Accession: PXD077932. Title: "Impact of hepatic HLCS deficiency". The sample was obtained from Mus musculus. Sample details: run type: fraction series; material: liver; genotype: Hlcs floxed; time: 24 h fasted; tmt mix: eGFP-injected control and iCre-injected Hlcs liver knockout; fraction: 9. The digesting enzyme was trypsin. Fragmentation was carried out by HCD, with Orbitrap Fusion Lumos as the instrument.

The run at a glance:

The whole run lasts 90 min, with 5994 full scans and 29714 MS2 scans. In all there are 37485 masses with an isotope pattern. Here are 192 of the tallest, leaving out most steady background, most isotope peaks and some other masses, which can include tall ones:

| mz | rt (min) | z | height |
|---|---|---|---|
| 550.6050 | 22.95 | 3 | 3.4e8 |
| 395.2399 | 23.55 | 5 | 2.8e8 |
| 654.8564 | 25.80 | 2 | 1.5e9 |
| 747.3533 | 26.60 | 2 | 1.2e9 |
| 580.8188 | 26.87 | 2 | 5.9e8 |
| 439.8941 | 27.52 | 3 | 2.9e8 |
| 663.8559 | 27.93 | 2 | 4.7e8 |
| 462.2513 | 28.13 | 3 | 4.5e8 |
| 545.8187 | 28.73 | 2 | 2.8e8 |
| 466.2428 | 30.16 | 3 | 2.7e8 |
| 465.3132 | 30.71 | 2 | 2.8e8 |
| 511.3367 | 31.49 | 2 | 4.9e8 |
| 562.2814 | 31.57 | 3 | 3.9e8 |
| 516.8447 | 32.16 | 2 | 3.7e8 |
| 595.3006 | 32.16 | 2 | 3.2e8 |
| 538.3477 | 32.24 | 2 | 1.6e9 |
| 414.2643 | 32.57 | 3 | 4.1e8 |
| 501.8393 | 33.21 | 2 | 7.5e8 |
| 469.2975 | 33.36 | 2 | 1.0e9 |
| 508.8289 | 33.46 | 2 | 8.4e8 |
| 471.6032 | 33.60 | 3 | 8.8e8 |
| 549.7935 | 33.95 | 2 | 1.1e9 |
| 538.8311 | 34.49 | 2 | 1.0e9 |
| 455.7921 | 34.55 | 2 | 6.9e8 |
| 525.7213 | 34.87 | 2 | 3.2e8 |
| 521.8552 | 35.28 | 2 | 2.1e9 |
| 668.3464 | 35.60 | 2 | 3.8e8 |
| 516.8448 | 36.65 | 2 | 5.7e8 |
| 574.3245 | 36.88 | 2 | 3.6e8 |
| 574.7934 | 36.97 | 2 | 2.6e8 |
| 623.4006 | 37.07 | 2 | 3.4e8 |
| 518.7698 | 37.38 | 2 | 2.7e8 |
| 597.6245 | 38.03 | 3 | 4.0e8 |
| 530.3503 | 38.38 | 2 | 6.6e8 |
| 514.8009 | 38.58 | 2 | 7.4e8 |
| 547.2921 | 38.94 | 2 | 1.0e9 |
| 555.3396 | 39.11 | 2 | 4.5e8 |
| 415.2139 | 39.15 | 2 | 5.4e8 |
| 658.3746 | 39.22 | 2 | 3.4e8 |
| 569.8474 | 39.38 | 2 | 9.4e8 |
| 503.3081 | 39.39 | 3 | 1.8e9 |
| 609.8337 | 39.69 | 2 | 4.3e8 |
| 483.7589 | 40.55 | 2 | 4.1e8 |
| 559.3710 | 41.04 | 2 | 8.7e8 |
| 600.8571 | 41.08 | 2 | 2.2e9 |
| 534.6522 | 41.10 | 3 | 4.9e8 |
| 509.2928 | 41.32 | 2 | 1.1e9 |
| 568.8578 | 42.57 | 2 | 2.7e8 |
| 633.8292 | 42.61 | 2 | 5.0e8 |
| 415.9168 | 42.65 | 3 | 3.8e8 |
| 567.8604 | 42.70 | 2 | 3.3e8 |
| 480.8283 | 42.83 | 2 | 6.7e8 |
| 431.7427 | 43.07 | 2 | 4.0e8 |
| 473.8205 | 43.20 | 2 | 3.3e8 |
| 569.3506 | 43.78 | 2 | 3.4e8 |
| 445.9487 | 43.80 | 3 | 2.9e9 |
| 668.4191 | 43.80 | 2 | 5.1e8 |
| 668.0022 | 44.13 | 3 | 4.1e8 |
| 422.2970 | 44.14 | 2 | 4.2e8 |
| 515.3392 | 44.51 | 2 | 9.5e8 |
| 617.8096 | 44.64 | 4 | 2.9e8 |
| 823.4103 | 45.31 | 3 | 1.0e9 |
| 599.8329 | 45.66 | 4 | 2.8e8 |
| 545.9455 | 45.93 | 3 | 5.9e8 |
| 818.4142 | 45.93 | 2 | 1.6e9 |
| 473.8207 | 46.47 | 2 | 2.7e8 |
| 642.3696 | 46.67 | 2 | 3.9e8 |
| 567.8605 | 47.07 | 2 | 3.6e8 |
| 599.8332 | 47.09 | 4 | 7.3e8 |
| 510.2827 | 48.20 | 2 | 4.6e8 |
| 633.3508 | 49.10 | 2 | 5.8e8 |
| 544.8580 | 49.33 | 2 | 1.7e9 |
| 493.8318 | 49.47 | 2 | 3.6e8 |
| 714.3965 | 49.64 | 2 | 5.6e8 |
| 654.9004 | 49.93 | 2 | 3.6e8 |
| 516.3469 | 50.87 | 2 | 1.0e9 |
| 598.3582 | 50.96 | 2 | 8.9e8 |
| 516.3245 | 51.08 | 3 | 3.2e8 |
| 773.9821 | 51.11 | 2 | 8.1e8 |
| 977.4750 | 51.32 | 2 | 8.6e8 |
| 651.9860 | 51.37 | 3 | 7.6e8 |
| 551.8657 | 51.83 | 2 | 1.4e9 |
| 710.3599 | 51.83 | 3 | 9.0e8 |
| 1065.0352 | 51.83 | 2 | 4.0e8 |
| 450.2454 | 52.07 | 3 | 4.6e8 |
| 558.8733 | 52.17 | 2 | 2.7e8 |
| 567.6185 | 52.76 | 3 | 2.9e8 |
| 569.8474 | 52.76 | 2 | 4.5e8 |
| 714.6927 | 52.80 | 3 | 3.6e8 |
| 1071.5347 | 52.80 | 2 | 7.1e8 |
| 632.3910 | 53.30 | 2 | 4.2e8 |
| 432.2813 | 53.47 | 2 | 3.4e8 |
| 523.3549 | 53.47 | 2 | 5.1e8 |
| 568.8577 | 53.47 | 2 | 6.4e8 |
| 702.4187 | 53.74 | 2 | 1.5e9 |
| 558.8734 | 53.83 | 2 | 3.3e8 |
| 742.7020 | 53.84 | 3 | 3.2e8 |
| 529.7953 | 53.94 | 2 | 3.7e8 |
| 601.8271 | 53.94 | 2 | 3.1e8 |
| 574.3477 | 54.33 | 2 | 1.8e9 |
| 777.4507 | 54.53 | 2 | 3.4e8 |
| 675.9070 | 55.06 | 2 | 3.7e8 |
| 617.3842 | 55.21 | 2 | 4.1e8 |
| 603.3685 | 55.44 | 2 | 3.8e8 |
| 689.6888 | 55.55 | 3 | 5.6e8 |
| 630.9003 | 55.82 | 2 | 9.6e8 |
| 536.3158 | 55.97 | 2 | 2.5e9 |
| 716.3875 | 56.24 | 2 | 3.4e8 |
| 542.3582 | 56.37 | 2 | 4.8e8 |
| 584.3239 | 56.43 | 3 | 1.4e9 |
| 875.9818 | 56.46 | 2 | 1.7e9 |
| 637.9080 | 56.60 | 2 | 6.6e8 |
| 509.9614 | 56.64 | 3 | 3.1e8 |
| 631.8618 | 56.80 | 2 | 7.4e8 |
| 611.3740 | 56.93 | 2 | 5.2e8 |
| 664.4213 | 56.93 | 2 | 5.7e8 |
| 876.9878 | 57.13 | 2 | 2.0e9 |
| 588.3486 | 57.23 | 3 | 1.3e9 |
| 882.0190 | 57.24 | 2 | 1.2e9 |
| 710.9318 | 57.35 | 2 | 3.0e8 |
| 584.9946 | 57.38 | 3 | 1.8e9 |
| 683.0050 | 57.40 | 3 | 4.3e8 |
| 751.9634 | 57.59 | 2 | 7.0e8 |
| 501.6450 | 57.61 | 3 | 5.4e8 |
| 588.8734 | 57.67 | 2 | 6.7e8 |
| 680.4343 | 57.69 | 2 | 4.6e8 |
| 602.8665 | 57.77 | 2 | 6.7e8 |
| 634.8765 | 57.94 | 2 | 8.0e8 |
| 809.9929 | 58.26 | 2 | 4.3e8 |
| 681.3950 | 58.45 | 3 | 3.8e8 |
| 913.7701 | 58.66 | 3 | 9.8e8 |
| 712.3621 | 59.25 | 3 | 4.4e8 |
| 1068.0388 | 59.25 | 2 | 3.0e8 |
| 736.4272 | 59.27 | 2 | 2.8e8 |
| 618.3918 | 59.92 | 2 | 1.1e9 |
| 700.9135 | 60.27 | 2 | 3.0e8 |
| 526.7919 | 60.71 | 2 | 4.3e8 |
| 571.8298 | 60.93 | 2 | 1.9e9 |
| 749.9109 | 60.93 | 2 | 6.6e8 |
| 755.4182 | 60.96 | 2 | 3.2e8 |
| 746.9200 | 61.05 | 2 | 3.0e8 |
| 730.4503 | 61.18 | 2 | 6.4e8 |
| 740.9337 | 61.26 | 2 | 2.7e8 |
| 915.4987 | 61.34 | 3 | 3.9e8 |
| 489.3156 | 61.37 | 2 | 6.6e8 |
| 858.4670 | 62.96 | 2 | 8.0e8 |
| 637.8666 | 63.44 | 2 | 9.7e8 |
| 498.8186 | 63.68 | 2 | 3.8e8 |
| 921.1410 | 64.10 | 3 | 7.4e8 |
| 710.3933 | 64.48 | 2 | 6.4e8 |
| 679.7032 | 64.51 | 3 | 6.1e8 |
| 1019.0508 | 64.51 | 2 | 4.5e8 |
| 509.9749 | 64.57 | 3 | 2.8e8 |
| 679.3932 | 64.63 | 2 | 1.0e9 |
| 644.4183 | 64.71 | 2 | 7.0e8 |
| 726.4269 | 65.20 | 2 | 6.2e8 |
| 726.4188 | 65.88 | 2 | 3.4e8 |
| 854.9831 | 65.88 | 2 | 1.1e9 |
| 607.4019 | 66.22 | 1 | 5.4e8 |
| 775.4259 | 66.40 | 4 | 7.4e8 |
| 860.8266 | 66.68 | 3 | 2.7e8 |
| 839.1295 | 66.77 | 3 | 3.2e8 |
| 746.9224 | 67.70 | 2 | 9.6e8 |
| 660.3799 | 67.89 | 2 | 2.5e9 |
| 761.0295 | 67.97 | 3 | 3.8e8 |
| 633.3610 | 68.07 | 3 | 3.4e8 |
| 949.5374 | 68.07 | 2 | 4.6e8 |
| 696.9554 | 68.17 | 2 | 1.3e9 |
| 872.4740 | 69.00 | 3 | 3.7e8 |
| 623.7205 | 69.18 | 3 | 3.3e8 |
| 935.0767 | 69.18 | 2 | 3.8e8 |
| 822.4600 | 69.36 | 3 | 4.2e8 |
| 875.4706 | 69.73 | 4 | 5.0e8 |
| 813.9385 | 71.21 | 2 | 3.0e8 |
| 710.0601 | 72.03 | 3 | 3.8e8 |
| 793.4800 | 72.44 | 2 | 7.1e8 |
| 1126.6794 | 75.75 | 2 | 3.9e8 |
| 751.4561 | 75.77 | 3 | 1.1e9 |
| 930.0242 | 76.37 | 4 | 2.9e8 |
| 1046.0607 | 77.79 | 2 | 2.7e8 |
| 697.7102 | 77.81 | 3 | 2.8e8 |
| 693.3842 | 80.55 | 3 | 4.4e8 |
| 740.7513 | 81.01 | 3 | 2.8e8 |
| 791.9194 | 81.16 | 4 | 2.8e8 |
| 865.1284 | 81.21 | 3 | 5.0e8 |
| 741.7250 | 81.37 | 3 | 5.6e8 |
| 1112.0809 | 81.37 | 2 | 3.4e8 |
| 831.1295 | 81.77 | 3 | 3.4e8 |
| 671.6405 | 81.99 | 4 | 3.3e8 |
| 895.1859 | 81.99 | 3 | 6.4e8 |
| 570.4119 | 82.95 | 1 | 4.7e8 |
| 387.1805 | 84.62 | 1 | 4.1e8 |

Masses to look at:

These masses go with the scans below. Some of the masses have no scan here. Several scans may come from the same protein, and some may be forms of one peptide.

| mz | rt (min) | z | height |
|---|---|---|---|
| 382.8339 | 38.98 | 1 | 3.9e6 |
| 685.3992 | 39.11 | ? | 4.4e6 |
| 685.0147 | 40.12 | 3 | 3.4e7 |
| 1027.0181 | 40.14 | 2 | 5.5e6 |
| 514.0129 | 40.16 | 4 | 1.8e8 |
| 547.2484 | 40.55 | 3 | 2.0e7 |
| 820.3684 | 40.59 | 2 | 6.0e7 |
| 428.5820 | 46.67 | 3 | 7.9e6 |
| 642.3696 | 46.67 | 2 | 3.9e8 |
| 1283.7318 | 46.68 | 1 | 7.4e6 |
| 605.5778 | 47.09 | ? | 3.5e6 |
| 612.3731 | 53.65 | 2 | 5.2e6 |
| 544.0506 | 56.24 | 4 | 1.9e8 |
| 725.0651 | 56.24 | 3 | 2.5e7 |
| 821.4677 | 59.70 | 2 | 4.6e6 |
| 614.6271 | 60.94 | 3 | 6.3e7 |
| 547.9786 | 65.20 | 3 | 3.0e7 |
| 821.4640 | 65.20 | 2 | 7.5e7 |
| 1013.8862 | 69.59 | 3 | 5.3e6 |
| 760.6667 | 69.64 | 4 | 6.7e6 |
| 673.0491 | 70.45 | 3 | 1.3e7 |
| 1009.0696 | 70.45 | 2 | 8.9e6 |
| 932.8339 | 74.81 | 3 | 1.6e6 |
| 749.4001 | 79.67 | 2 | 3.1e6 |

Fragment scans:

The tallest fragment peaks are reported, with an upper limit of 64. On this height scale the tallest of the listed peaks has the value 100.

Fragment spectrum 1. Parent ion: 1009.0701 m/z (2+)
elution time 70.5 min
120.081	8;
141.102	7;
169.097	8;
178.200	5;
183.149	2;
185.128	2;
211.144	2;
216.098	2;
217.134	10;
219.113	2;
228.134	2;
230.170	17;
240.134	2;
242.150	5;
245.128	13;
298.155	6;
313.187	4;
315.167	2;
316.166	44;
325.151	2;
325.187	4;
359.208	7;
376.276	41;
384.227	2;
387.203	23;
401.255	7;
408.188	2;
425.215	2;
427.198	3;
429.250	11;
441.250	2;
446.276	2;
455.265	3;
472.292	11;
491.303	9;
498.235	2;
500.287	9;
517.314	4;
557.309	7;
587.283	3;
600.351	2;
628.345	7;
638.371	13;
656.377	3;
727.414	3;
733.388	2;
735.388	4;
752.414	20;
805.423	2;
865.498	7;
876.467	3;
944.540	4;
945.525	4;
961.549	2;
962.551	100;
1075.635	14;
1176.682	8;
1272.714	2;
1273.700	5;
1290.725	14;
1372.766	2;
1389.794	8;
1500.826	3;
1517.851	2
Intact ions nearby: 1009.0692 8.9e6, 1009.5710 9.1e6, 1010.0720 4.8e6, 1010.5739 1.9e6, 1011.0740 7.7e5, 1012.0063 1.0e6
What each peak is:
120.081	imm(F)
141.102	a2
169.097	b2
183.149	int. LP-CO
185.128	int. AL
211.144	int. LP
216.098	int. NT
217.134	int. PF-CO
219.113	int. FA
228.134	int. QV
230.170	intact tag
242.150	int. LQ
245.128	int. PF
298.155	b3-H2O
313.187	int. ALQ
315.167	int. VNT
316.166	b3
325.187	int. PLN
359.208	a4
376.276	y1
387.203	b4
429.250	int. PFAL
472.292	a5
491.303	y2
500.287	b5
557.309	int. PFALQ
587.283	int. PLNFD
600.351	a6
628.345	b6
638.371	y3
656.377	int. PFALQV
727.414	b7
735.388	y4-NH3
752.414	y4
865.498	y5
944.540	y6-H2O
945.525	y6-NH3
962.551	y6
1075.635	y7
1176.682	y8
1272.714	y9-H2O
1273.700	y9-NH3
1290.725	y9
1372.766	y10-NH3
1389.794	y10
1500.826	y11-NH3
1517.851	y11
Putative peptide: APFALQVNTLPLNFDK[TMT6plex]
Posterior probability: 0.99

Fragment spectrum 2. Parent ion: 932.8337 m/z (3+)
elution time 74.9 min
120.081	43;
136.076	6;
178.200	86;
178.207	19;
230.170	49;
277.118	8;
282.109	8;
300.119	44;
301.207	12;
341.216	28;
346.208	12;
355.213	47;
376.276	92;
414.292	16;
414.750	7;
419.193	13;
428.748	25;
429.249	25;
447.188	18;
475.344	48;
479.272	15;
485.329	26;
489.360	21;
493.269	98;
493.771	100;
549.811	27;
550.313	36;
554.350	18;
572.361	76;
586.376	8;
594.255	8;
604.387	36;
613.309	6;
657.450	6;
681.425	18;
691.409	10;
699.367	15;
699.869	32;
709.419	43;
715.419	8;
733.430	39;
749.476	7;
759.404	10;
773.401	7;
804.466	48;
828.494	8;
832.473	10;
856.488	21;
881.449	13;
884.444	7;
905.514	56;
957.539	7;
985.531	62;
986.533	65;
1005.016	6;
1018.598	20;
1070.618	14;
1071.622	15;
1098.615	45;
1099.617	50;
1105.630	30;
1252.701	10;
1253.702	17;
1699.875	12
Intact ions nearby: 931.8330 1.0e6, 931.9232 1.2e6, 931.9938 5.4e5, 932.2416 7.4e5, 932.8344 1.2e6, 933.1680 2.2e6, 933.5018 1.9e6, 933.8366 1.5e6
What each peak is:
120.081	imm(F)
230.170	intact tag
277.118	int. FE
282.109	int. PSD-H2O
300.119	int. PSD
301.207	b1
346.208	b5-H2O 2+
355.213	b5 2+
376.276	y1
414.292	b2
428.748	b6 2+
429.249	b6 2+ iso1
447.188	int. PSDF
475.344	y2
485.329	b3
493.269	b7 2+
493.771	b7 2+ iso1
549.811	b8 2+
550.313	b8 2+ iso1
554.350	b4-H2O
572.361	b4
586.376	y3-H2O
594.255	int. PSDFF
604.387	y3
681.425	a5
691.409	b5-H2O
699.367	b11 2+
709.419	b5
715.419	y4-H2O
733.430	y4
804.466	y5
828.494	a6
856.488	b6
905.514	y6
957.539	a7
985.531	b7
986.533	b7 iso1
1018.598	y7
1070.618	a8
1071.622	a8 iso1
1098.615	b8
1099.617	b8 iso1
1105.630	y8
1252.701	y9
Putative peptide: [TMT6plex]-ALASHFELPSDFFSLTAEEVK[TMT6plex]
Posterior probability: 0.99

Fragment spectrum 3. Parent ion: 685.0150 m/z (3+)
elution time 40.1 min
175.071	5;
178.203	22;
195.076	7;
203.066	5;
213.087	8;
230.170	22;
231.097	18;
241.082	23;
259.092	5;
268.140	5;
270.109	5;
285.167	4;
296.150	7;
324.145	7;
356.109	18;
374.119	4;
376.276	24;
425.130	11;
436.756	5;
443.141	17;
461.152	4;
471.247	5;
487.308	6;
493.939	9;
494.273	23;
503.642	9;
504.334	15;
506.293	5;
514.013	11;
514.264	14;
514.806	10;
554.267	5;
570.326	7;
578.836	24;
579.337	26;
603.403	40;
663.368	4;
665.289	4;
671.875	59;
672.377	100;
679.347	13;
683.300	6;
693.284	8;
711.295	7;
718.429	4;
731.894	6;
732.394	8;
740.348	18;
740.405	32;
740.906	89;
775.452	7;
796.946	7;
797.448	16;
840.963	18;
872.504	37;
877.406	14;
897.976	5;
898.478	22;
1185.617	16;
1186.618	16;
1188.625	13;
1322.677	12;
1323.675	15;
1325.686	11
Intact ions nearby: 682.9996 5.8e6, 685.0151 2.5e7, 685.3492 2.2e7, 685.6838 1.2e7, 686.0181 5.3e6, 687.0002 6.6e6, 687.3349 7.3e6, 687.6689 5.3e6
What each peak is:
175.071	int. DS-CO
203.066	int. DS
230.170	intact tag
231.097	a2
241.082	b2-H2O
259.092	b2
270.109	int. PGD
285.167	int. QR
296.150	int. HW-CO
324.145	int. HW
356.109	b3-H2O
374.119	b3
376.276	y1
436.756	y6 2+
443.141	b4-H2O
461.152	b4
471.247	int. WQR
487.308	y2-NH3
504.334	y2
506.293	y7-NH3 2+
514.806	y7 2+
570.326	y8-NH3 2+
578.836	y8 2+
579.337	y8 2+ iso1
603.403	y3
663.368	y9-NH3 2+
671.875	y9 2+
683.300	a6
693.284	b6-H2O
711.295	b6
718.429	y4
731.894	y10-NH3 2+
732.394	y10-NH3 2+ iso1
740.405	y10 2+
775.452	y5
796.946	y11 2+
872.504	y6
897.976	y13 2+
Putative peptide: EEDSLHWQRPGDVQK[TMT6plex]
Posterior probability: 0.99

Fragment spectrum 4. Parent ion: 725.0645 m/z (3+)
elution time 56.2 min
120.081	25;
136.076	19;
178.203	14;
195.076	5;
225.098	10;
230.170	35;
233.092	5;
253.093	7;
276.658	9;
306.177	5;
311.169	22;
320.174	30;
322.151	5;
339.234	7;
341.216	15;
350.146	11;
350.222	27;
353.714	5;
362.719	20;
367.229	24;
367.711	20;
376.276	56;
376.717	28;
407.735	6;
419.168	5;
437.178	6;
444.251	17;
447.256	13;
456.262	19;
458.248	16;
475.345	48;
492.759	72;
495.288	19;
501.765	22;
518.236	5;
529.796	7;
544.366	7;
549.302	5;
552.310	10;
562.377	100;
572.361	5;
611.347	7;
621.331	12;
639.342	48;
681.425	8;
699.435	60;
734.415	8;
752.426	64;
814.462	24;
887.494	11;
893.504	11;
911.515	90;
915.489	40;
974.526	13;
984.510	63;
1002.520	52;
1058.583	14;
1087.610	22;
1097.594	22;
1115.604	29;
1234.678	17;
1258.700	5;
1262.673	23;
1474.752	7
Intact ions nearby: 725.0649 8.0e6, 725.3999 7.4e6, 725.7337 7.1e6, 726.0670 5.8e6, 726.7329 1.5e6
What each peak is:
120.081	imm(F)
136.076	imm(Y)
225.098	int. HS
230.170	intact tag
253.093	int. DH
276.658	b3 2+
311.169	b4-H2O 2+
320.174	b4 2+
339.234	a1
341.216	y4-H2O 2+
350.146	int. PDH
350.222	y4 2+
367.229	b1
367.711	b5-H2O 2+
376.276	y1
376.717	b5 2+
407.735	y5 2+
437.178	int. PDHS
447.256	y6-H2O 2+
456.262	y6 2+
458.248	b6 2+
475.345	y2
492.759	b7-H2O 2+
495.288	b2
501.765	b7 2+
529.796	y7 2+
544.366	y3-H2O
549.302	b8-H2O 2+
552.310	b3
562.377	y3
611.347	a4
621.331	b4-H2O
639.342	b4
681.425	y4-H2O
699.435	y4
734.415	b5-H2O
752.426	b5
814.462	y5
887.494	a6
893.504	y6-H2O
911.515	y6
915.489	b6
974.526	a7
984.510	b7-H2O
1002.520	b7
1058.583	y7
1087.610	a8
1097.594	b8-H2O
1115.604	b8
1234.678	a9
1258.700	y9
1262.673	b9
1474.752	b11
Putative peptide: [TMT6plex]-HQGSLYSLFPDHSVK[TMT6plex]
Posterior probability: 0.99

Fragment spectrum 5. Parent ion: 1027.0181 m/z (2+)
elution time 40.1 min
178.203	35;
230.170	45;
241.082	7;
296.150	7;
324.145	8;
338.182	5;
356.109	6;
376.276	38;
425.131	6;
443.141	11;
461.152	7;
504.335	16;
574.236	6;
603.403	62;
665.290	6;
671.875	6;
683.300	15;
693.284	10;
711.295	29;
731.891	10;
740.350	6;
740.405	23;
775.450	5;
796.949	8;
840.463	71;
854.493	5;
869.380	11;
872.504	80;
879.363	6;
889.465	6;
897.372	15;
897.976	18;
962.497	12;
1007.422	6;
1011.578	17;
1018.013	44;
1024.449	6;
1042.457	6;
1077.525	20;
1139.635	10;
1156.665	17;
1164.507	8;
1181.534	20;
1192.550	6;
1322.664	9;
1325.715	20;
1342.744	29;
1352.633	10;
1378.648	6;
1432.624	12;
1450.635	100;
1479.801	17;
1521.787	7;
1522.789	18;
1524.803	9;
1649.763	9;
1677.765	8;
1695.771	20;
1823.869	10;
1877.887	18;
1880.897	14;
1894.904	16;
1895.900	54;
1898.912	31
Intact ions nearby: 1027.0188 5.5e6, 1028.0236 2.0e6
The same neutral mass as scan 3, at another charge and at about the same time. The peaks in common include scan 3's y2, y3, y5, y6, y9 2+, y10 2+, y11 2+ and y13 2+.
What each peak is:
230.170	intact tag
241.082	b2-H2O
296.150	int. HW-CO
324.145	int. HW
338.182	int. SLH
356.109	b3-H2O
376.276	y1
443.141	b4-H2O
461.152	b4
504.335	y2
574.236	b5
603.403	y3
671.875	y9 2+
683.300	a6
693.284	b6-H2O
711.295	b6
731.891	y10-NH3 2+
740.405	y10 2+
775.450	y5
796.949	y11 2+
840.463	y12 2+
854.493	y6-H2O
869.380	a7
872.504	y6
879.363	b7-H2O
889.465	y13-NH3 2+
897.372	b7
897.976	y13 2+
962.497	y14 2+
1007.422	b8-H2O
1011.578	y7-NH3
1018.013	p-H2O 2+
1139.635	y8-NH3
1156.665	y8
1164.507	b9-NH3
1181.534	b9
1325.715	y9-NH3
1342.744	y9
1432.624	b12-H2O
1450.635	b12
1479.801	y10
1649.763	a14
1677.765	b14
Putative peptide: EEDSLHWQRPGDVQK[TMT6plex]
Posterior probability: 0.99

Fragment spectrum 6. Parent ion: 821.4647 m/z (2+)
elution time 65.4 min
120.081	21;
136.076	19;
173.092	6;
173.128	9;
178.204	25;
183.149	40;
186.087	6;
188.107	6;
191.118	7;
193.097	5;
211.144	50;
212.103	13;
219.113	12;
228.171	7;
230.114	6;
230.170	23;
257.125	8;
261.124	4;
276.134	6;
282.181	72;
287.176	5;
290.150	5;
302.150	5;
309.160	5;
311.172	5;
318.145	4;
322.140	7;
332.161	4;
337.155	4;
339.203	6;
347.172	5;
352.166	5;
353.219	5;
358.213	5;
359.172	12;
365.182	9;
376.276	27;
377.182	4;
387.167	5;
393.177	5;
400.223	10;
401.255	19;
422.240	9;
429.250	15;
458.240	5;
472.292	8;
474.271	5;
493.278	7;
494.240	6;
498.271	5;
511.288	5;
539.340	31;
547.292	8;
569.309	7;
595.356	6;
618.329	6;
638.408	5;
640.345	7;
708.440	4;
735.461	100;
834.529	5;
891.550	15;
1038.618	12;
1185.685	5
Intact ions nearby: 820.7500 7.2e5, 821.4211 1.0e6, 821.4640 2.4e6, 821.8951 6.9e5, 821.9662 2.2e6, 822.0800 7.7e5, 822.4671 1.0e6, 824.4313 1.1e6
What each peak is:
120.081	imm(F)
136.076	imm(Y)
173.128	a2
230.170	intact tag
257.125	int. QGA
276.134	int. GAF
311.172	b3-H2O
352.166	int. FFG
353.219	int. GVPV
376.276	y1
539.340	y2
638.408	y3
735.461	y4
834.529	y5
891.550	y6
1038.618	y7
1185.685	y8
Putative peptide: TVQGAFFGVPVYK[TMT6plex]
Posterior probability: 0.98

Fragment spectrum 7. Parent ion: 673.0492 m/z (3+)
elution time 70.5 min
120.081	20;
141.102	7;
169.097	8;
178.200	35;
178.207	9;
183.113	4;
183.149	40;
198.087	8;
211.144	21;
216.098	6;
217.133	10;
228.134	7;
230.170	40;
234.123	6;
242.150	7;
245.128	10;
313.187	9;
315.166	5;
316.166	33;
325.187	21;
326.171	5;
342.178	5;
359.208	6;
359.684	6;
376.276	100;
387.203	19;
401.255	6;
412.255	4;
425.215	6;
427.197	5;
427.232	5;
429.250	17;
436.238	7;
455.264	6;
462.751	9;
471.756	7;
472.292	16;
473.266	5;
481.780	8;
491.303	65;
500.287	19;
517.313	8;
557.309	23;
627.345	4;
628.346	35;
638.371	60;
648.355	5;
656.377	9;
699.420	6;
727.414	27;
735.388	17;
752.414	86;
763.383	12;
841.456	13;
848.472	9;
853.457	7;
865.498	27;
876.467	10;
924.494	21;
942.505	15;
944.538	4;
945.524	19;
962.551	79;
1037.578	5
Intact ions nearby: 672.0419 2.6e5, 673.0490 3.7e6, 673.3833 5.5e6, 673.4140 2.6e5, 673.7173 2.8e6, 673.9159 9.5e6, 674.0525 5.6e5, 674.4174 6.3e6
The same neutral mass as scan 1, in a different charge state and at about the same time. Shared peaks include scan 1's b6, b7, y1, y2, y3, y4, y5 and y6.
What each peak is:
120.081	imm(F)
141.102	a2
169.097	b2
183.149	int. LP-CO
198.087	int. NT-H2O
211.144	int. LP
216.098	int. NT
217.133	int. PF-CO
228.134	int. QV
230.170	intact tag
242.150	int. LQ
245.128	int. PF
313.187	int. ALQ
315.166	int. VNT
316.166	b3
325.187	int. PLN
342.178	int. QVN
359.208	a4
376.276	y1
387.203	b4
412.255	int. ALQV
429.250	int. PFAL
455.264	int. LQVN
472.292	a5
473.266	y6-NH3 2+
481.780	y6 2+
491.303	y2
500.287	b5
557.309	int. PFALQ
628.346	b6
638.371	y3
656.377	int. PFALQV
699.420	a7
727.414	b7
735.388	y4-NH3
752.414	y4
841.456	b8
848.472	y5-NH3
865.498	y5
924.494	b9-H2O
942.505	b9
944.538	y6-H2O
945.524	y6-NH3
962.551	y6
1037.578	b10-H2O
Putative peptide: APFALQVNTLPLNFDK[TMT6plex]
Posterior probability: 0.99

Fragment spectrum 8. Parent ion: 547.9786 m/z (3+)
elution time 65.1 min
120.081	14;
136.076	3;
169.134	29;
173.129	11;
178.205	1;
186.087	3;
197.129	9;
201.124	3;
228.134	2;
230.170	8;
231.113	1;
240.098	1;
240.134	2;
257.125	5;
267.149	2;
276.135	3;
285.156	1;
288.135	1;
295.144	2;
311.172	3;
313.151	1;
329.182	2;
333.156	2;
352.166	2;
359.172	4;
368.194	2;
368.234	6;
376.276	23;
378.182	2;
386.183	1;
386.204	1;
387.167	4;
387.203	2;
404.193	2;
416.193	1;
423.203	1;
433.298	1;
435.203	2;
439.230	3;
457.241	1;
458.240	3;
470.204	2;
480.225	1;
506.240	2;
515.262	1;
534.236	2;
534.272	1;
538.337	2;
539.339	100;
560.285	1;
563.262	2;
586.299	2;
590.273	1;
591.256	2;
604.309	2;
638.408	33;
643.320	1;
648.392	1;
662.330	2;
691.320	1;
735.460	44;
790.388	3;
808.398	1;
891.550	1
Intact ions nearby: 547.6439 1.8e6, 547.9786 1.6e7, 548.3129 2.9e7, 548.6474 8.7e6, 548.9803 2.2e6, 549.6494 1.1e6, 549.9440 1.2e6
Same neutral mass as scan 6, at another charge and at about the same time. Shared peaks include that scan's y1, y2, y3, y4 and y6.
What each peak is:
120.081	imm(F)
136.076	imm(Y)
169.134	int. VP-CO
173.129	a2
186.087	int. QG
197.129	int. VP
201.124	b2
228.134	int. VQ
230.170	intact tag
257.125	int. QGA
267.149	int. FF-CO
276.135	int. GAF
285.156	int. VQG
295.144	int. FF
311.172	b3-H2O
329.182	b3
352.166	int. FFG
368.194	b4-H2O
368.234	y4 2+
376.276	y1
386.204	b4
404.193	int. QGAF
423.203	int. GAFF
439.230	b5-H2O
457.241	b5
539.339	y2
586.299	b6-H2O
604.309	b6
638.408	y3
735.460	y4
790.388	b8-H2O
808.398	b8
891.550	y6
Putative peptide: TVQGAFFGVPVYK[TMT6plex]
Posterior probability: 0.99

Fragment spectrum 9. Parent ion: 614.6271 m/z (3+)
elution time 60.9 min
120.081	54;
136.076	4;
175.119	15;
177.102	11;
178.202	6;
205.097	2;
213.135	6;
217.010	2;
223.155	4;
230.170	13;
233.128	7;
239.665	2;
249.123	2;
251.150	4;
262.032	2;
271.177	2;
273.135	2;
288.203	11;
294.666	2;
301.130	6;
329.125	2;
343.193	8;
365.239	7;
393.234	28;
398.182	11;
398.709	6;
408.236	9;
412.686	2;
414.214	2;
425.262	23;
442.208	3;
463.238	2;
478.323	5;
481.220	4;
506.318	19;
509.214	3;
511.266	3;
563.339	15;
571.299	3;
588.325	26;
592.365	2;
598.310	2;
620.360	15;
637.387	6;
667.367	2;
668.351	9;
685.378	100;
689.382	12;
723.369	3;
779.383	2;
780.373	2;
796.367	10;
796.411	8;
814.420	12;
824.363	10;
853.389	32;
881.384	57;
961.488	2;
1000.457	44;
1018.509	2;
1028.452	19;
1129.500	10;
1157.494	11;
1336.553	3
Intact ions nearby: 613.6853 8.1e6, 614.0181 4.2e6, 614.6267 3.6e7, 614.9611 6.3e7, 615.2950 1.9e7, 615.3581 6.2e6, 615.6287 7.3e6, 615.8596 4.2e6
What each peak is: nothing assigned
Putative peptide: not identified

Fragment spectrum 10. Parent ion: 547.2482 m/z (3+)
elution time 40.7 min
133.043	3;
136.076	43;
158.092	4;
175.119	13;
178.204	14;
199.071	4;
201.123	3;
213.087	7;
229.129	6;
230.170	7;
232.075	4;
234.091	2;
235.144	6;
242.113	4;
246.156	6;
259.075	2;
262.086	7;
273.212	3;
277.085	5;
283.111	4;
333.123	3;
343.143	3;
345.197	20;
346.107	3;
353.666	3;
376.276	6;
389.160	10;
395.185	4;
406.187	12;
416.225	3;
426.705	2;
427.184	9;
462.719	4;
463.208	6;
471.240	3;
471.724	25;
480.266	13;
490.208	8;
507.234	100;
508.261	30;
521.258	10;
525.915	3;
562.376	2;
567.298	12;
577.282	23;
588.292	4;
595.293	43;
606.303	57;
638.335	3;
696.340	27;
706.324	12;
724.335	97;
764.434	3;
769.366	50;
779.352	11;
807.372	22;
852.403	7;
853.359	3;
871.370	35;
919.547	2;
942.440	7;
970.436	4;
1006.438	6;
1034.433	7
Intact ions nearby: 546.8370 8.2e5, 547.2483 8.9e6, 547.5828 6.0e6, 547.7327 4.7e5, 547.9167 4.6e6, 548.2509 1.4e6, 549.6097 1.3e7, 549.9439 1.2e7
What each peak is:
133.043	imm(C(cam))
136.076	imm(Y)
158.092	y1-NH3
175.119	y1
201.123	int. VT
229.129	y2-NH3
230.170	intact tag
232.075	int. C[Carbamidomethyl]A
234.091	int. TC[Carbamidomethyl]-CO
246.156	y2
259.075	int. EM[Oxidation]-H2O
262.086	int. TC[Carbamidomethyl]
277.085	int. EM[Oxidation]
333.123	int. TC[Carbamidomethyl]A
345.197	b1
389.160	y3-NH3
406.187	y3
480.266	a2
490.208	y4-NH3
507.234	y4
508.261	b2
525.915	p-CH4SO 3+
567.298	a3
577.282	b3-H2O
588.292	y5-H2O
595.293	b3
606.303	y5
696.340	a4
706.324	b4-H2O
724.335	b4
769.366	y6
807.372	b5-CH4SO
852.403	y7-CH4SO
853.359	b5-H2O
871.370	b5
970.436	b6-CH4SO
1006.438	a6
1034.433	b6
Putative peptide: [TMT6plex]-DYSEM[Oxidation]YVTC[Carbamidomethyl]AR
Posterior probability: 0.99

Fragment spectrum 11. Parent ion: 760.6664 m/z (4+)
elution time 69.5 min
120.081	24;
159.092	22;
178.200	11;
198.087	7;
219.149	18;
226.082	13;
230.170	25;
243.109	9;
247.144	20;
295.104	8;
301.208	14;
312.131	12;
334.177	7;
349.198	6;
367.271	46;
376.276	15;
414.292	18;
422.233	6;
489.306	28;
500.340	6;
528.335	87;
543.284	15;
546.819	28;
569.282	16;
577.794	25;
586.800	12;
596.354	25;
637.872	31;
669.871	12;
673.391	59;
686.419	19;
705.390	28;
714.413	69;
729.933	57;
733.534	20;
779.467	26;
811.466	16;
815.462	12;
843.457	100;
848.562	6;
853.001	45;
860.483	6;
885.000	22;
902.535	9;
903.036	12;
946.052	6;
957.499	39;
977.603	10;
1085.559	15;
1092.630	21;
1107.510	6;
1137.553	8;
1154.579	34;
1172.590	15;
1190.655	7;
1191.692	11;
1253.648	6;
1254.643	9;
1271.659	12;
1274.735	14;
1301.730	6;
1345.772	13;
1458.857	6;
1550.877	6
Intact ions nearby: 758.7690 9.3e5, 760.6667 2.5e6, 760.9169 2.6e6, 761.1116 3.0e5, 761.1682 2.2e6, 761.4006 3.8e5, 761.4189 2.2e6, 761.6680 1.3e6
What each peak is:
120.081	imm(F)
159.092	imm(W)
219.149	int. VF-CO
230.170	intact tag
243.109	int. NQ
247.144	int. VF
301.208	b1
334.177	int. SVF
367.271	y2 2+
376.276	y1
414.292	b2
489.306	y4 2+
500.340	a3
528.335	b3
546.819	y5 2+
596.354	y6 2+
637.872	y7-CH4SO 2+
669.871	y7 2+
673.391	y8-CH4SO 2+
686.419	a4
705.390	y8 2+
714.413	b4
733.534	y2
779.467	y10-CH4SO 2+
811.466	y10 2+
815.462	a5
843.457	b5
848.562	y3
853.001	y11-CH4SO 2+
885.000	y11 2+
957.499	b6
977.603	y4
1085.559	b7
1092.630	y5
1154.579	b8-H2O
1172.590	b8
1191.692	y6
1253.648	b9-H2O
1254.643	b9-NH3
1271.659	b9
1274.735	y7-CH4SO
1345.772	y8-CH4SO
1458.857	y9-CH4SO
Putative peptide: [TMT6plex]-ALNWENQSVFVLAM[Oxidation]VDEDK[TMT6plex]K[TMT6plex]
Posterior probability: 0.99

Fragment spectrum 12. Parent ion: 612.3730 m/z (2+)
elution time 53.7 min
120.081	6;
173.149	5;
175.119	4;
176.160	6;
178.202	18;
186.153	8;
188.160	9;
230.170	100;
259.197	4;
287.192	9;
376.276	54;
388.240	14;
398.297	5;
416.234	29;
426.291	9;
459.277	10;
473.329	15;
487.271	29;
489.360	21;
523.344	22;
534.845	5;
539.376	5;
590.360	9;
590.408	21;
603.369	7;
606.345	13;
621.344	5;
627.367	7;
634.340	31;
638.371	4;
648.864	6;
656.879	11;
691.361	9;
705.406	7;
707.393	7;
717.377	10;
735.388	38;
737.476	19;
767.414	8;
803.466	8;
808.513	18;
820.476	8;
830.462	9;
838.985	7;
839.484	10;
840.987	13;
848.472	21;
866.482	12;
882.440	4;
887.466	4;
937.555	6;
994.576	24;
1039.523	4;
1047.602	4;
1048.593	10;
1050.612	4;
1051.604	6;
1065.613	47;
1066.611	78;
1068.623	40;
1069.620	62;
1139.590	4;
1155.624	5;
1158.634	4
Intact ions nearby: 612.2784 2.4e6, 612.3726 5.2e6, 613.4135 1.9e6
What each peak is:
120.081	imm(F)
230.170	intact tag
259.197	a1
287.192	b1
376.276	y1
388.240	a2
416.234	b2
459.277	a3
487.271	b3
489.360	y2
590.408	y3
603.369	p-H2O 2+
606.345	a4
634.340	b4
707.393	a5
717.377	b5-H2O
735.388	b5
737.476	y4
808.513	y5
820.476	a6
830.462	b6-H2O
848.472	b6
937.555	y6
Putative peptide: [TMT6plex]-GEAFTLK[TMT6plex]
Posterior probability: 0.99

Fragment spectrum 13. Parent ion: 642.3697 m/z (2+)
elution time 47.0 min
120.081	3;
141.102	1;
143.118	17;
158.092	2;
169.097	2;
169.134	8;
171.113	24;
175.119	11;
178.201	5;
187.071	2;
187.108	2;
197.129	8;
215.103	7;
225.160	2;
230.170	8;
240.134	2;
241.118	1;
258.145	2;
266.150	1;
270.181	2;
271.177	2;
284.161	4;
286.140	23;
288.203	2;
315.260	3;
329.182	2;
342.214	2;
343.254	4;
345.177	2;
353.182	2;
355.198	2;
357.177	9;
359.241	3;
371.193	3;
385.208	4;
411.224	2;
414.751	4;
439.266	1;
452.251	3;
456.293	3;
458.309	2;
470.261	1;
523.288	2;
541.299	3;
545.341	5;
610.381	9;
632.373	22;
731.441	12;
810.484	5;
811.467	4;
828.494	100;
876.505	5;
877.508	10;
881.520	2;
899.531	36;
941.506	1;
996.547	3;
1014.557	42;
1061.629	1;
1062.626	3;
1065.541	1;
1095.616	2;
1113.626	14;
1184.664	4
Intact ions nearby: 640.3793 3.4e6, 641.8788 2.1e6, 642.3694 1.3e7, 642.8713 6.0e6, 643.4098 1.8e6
What each peak is:
141.102	int. AP-CO
143.118	a2
158.092	y1-NH3
169.097	int. AP
169.134	int. PV-CO
171.113	b2
175.119	y1
187.071	int. DA
187.108	int. VS
197.129	int. PV
215.103	int. VD
240.134	int. SVA-H2O
258.145	int. SVA
266.150	int. PVS-H2O
270.181	b3
271.177	y2-NH3
284.161	int. PVS
286.140	int. AVD
288.203	y2
342.214	y3-NH3
345.177	int. SSVA
355.198	int. APVS
357.177	int. AVDA
359.241	y3
371.193	int. PVSS
385.208	b4
414.751	y8 2+
458.309	y4
470.261	int. PVSSV
541.299	int. PVSSVA
545.341	y5
632.373	y6
731.441	y7
810.484	y8-H2O
811.467	y8-NH3
828.494	y8
881.520	y9-H2O
899.531	y9
1014.557	y10
1095.616	y11-H2O
1113.626	y11
1184.664	y12
Putative peptide: VAVDAPVSSVALR
Posterior probability: 0.99

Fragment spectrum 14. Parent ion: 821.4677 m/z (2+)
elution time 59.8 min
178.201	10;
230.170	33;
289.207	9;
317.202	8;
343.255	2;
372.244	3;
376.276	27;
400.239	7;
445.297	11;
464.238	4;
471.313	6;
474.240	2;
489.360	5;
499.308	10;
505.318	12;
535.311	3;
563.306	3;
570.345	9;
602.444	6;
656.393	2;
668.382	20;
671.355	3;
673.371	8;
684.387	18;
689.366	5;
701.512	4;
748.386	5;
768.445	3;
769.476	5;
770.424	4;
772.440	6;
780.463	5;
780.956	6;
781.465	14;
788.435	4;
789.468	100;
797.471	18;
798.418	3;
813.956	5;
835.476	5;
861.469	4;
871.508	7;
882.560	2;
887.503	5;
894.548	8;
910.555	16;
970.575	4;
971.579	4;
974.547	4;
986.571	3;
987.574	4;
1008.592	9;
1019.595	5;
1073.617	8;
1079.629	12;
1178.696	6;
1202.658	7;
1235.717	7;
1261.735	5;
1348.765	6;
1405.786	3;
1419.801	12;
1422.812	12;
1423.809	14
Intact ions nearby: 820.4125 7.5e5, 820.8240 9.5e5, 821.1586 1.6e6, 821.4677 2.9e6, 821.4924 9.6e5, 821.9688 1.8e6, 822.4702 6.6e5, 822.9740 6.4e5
What each peak is:
230.170	intact tag
289.207	a1
317.202	b1
376.276	y1
400.239	b2-CH4SO
464.238	b2
499.308	b3-CH4SO
505.318	y2
535.311	a3
563.306	b3
570.345	b4-CH4SO
668.382	y3
684.387	b5-CH4SO
748.386	b5
781.465	y4
789.468	p-CH4SO 2+
797.471	b6-CH4SO
861.469	b6
894.548	y5
910.555	b7-CH4SO
974.547	b7
1008.592	y6
1073.617	b8-CH4SO
1079.629	y7
1178.696	y8
1202.658	b9-CH4SO
1261.735	y9-CH4SO
Putative peptide: [TMT6plex]-SM[Oxidation]VANLLYEK[TMT6plex]
Posterior probability: 0.99

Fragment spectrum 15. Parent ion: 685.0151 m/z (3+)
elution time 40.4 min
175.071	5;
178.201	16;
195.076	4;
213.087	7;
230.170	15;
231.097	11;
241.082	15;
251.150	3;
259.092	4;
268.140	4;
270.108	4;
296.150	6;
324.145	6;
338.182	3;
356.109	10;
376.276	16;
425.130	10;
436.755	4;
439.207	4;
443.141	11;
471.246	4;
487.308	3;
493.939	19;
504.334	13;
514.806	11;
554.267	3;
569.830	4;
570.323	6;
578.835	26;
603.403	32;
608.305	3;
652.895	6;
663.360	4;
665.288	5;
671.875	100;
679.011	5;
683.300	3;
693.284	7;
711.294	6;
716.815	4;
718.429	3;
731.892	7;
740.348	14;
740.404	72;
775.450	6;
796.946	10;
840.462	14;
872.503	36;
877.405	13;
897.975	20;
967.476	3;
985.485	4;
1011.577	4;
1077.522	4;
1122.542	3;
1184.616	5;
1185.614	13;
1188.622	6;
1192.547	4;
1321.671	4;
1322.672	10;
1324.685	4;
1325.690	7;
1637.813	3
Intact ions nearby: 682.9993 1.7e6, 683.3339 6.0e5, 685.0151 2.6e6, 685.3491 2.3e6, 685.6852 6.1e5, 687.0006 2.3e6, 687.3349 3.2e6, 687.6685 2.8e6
The same precursor as scan 3 and at about the same time. Shared peaks include scan 3's y6, y6 2+, y7 2+, y8 2+, y9 2+, y10 2+, y11 2+ and y13 2+.
What each peak is:
230.170	intact tag
231.097	a2
241.082	b2-H2O
251.150	int. LH
259.092	b2
270.108	int. PGD
296.150	int. HW-CO
324.145	int. HW
338.182	int. SLH
356.109	b3-H2O
376.276	y1
436.755	y6 2+
443.141	b4-H2O
471.246	int. WQR
487.308	y2-NH3
504.334	y2
514.806	y7 2+
569.830	y8-H2O 2+
570.323	y8-NH3 2+
578.835	y8 2+
603.403	y3
608.305	int. HWQR
663.360	y9-NH3 2+
671.875	y9 2+
679.011	p-H2O 3+
683.300	a6
693.284	b6-H2O
711.294	b6
716.815	b12-H2O 2+
718.429	y4
731.892	y10-NH3 2+
740.404	y10 2+
775.450	y5
796.946	y11 2+
840.462	y12 2+
872.503	y6
897.975	y13 2+
1011.577	y7-NH3
Putative peptide: EEDSLHWQRPGDVQK[TMT6plex]
Posterior probability: 0.99

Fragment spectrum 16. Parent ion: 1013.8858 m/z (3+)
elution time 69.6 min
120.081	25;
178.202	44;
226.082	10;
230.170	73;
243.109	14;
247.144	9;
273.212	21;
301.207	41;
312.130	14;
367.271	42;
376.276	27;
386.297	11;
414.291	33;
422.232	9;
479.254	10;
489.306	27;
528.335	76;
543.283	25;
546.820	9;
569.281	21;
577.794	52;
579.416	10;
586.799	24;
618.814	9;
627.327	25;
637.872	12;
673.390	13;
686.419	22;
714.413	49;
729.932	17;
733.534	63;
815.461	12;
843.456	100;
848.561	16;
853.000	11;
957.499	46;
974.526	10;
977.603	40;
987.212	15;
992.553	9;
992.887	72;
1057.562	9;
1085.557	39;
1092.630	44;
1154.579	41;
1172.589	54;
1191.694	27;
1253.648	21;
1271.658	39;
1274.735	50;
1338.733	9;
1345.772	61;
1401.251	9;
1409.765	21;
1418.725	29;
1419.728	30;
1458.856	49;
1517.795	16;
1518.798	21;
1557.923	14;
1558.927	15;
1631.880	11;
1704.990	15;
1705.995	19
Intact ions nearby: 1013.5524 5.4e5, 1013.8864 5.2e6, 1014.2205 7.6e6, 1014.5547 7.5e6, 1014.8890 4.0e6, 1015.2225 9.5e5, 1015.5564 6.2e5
The same neutral mass as scan 11, in a different charge state and at about the same time. The peaks in common include scan 11's y2, y2 2+, y3, y4, y4 2+, y5, y5 2+ and y6.
What each peak is:
120.081	imm(F)
230.170	intact tag
243.109	int. NQ
247.144	int. VF
273.212	a1
301.207	b1
367.271	y2 2+
376.276	y1
386.297	a2
414.291	b2
489.306	y4 2+
528.335	b3
546.820	y5 2+
686.419	a4
714.413	b4
733.534	y2
815.461	a5
843.456	b5
848.561	y3
957.499	b6
977.603	y4
992.553	p-CH4SO 3+
1057.562	a7
1085.557	b7
1092.630	y5
1154.579	b8-H2O
1172.589	b8
1191.694	y6
1253.648	b9-H2O
1271.658	b9
1274.735	y7-CH4SO
1338.733	y7
1345.772	y8-CH4SO
1409.765	y8
1418.725	b10
1419.728	b10 iso1
1458.856	y9-CH4SO
1517.795	b11
1518.798	b11 iso1
1557.923	y10-CH4SO
1558.927	y10-CH4SO iso1
1704.990	y11-CH4SO
1705.995	y11-CH4SO iso1
Putative peptide: [TMT6plex]-ALNWENQSVFVLAM[Oxidation]VDEDK[TMT6plex]K[TMT6plex]
Posterior probability: 0.99

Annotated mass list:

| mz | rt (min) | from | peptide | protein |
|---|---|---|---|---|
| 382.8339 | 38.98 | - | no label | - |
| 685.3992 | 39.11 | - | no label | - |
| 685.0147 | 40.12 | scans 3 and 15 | EEDSLHWQRPGDVQK[TMT6plex] | Pzp |
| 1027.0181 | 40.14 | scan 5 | EEDSLHWQRPGDVQK[TMT6plex] | Pzp |
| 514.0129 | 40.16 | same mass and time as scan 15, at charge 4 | EEDSLHWQRPGDVQK[TMT6plex] | Pzp |
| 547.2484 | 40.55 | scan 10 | [TMT6plex]-DYSEM[Oxidation]YVTC[Carbamidomethyl]AR | Rgn |
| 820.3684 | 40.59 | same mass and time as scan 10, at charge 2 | [TMT6plex]-DYSEM[Oxidation]YVTC[Carbamidomethyl]AR | Rgn |
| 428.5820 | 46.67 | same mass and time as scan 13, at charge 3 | VAVDAPVSSVALR | Rgn |
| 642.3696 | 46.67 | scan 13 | VAVDAPVSSVALR | Rgn |
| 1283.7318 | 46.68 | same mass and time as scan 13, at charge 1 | VAVDAPVSSVALR | Rgn |
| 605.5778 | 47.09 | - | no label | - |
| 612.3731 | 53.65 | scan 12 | [TMT6plex]-GEAFTLK[TMT6plex] | Pzp (or a close relative) |
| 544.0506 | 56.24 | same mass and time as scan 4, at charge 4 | [TMT6plex]-HQGSLYSLFPDHSVK[TMT6plex] | Rgn |
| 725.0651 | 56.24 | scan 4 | [TMT6plex]-HQGSLYSLFPDHSVK[TMT6plex] | Rgn |
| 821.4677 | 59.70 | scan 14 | [TMT6plex]-SM[Oxidation]VANLLYEK[TMT6plex] | Psmb3 |
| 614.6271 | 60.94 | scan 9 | no label | - |
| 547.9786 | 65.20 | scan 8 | TVQGAFFGVPVYK[TMT6plex] | Pzp |
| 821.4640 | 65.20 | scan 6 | TVQGAFFGVPVYK[TMT6plex] | Pzp |
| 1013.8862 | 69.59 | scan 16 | [TMT6plex]-ALNWENQSVFVLAM[Oxidation]VDEDK[TMT6plex]K[TMT6plex] | Rgn |
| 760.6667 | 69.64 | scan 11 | [TMT6plex]-ALNWENQSVFVLAM[Oxidation]VDEDK[TMT6plex]K[TMT6plex] | Rgn |
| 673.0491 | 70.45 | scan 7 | APFALQVNTLPLNFDK[TMT6plex] | Pzp |
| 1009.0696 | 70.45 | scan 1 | APFALQVNTLPLNFDK[TMT6plex] | Pzp |
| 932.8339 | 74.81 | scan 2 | [TMT6plex]-ALASHFELPSDFFSLTAEEVK[TMT6plex] | Ubxn6 |
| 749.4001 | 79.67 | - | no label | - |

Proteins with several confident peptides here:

- Scans 1, 3, 5, 6, 7, 8, 12 and 15: 4 peptides of Pregnancy zone protein (Pzp, Q61838). These scans cover residues 625-637, 817-823, 1189-1203 and 1358-1373 of its 1495 residues. 1 of the peptides could also come from a close relative.
- Scans 4, 10, 11, 13 and 16: 4 peptides of Regucalcin (Rgn, Q64374). These scans cover residues 52-64, 79-98, 130-144 and 254-264 of its 299 residues.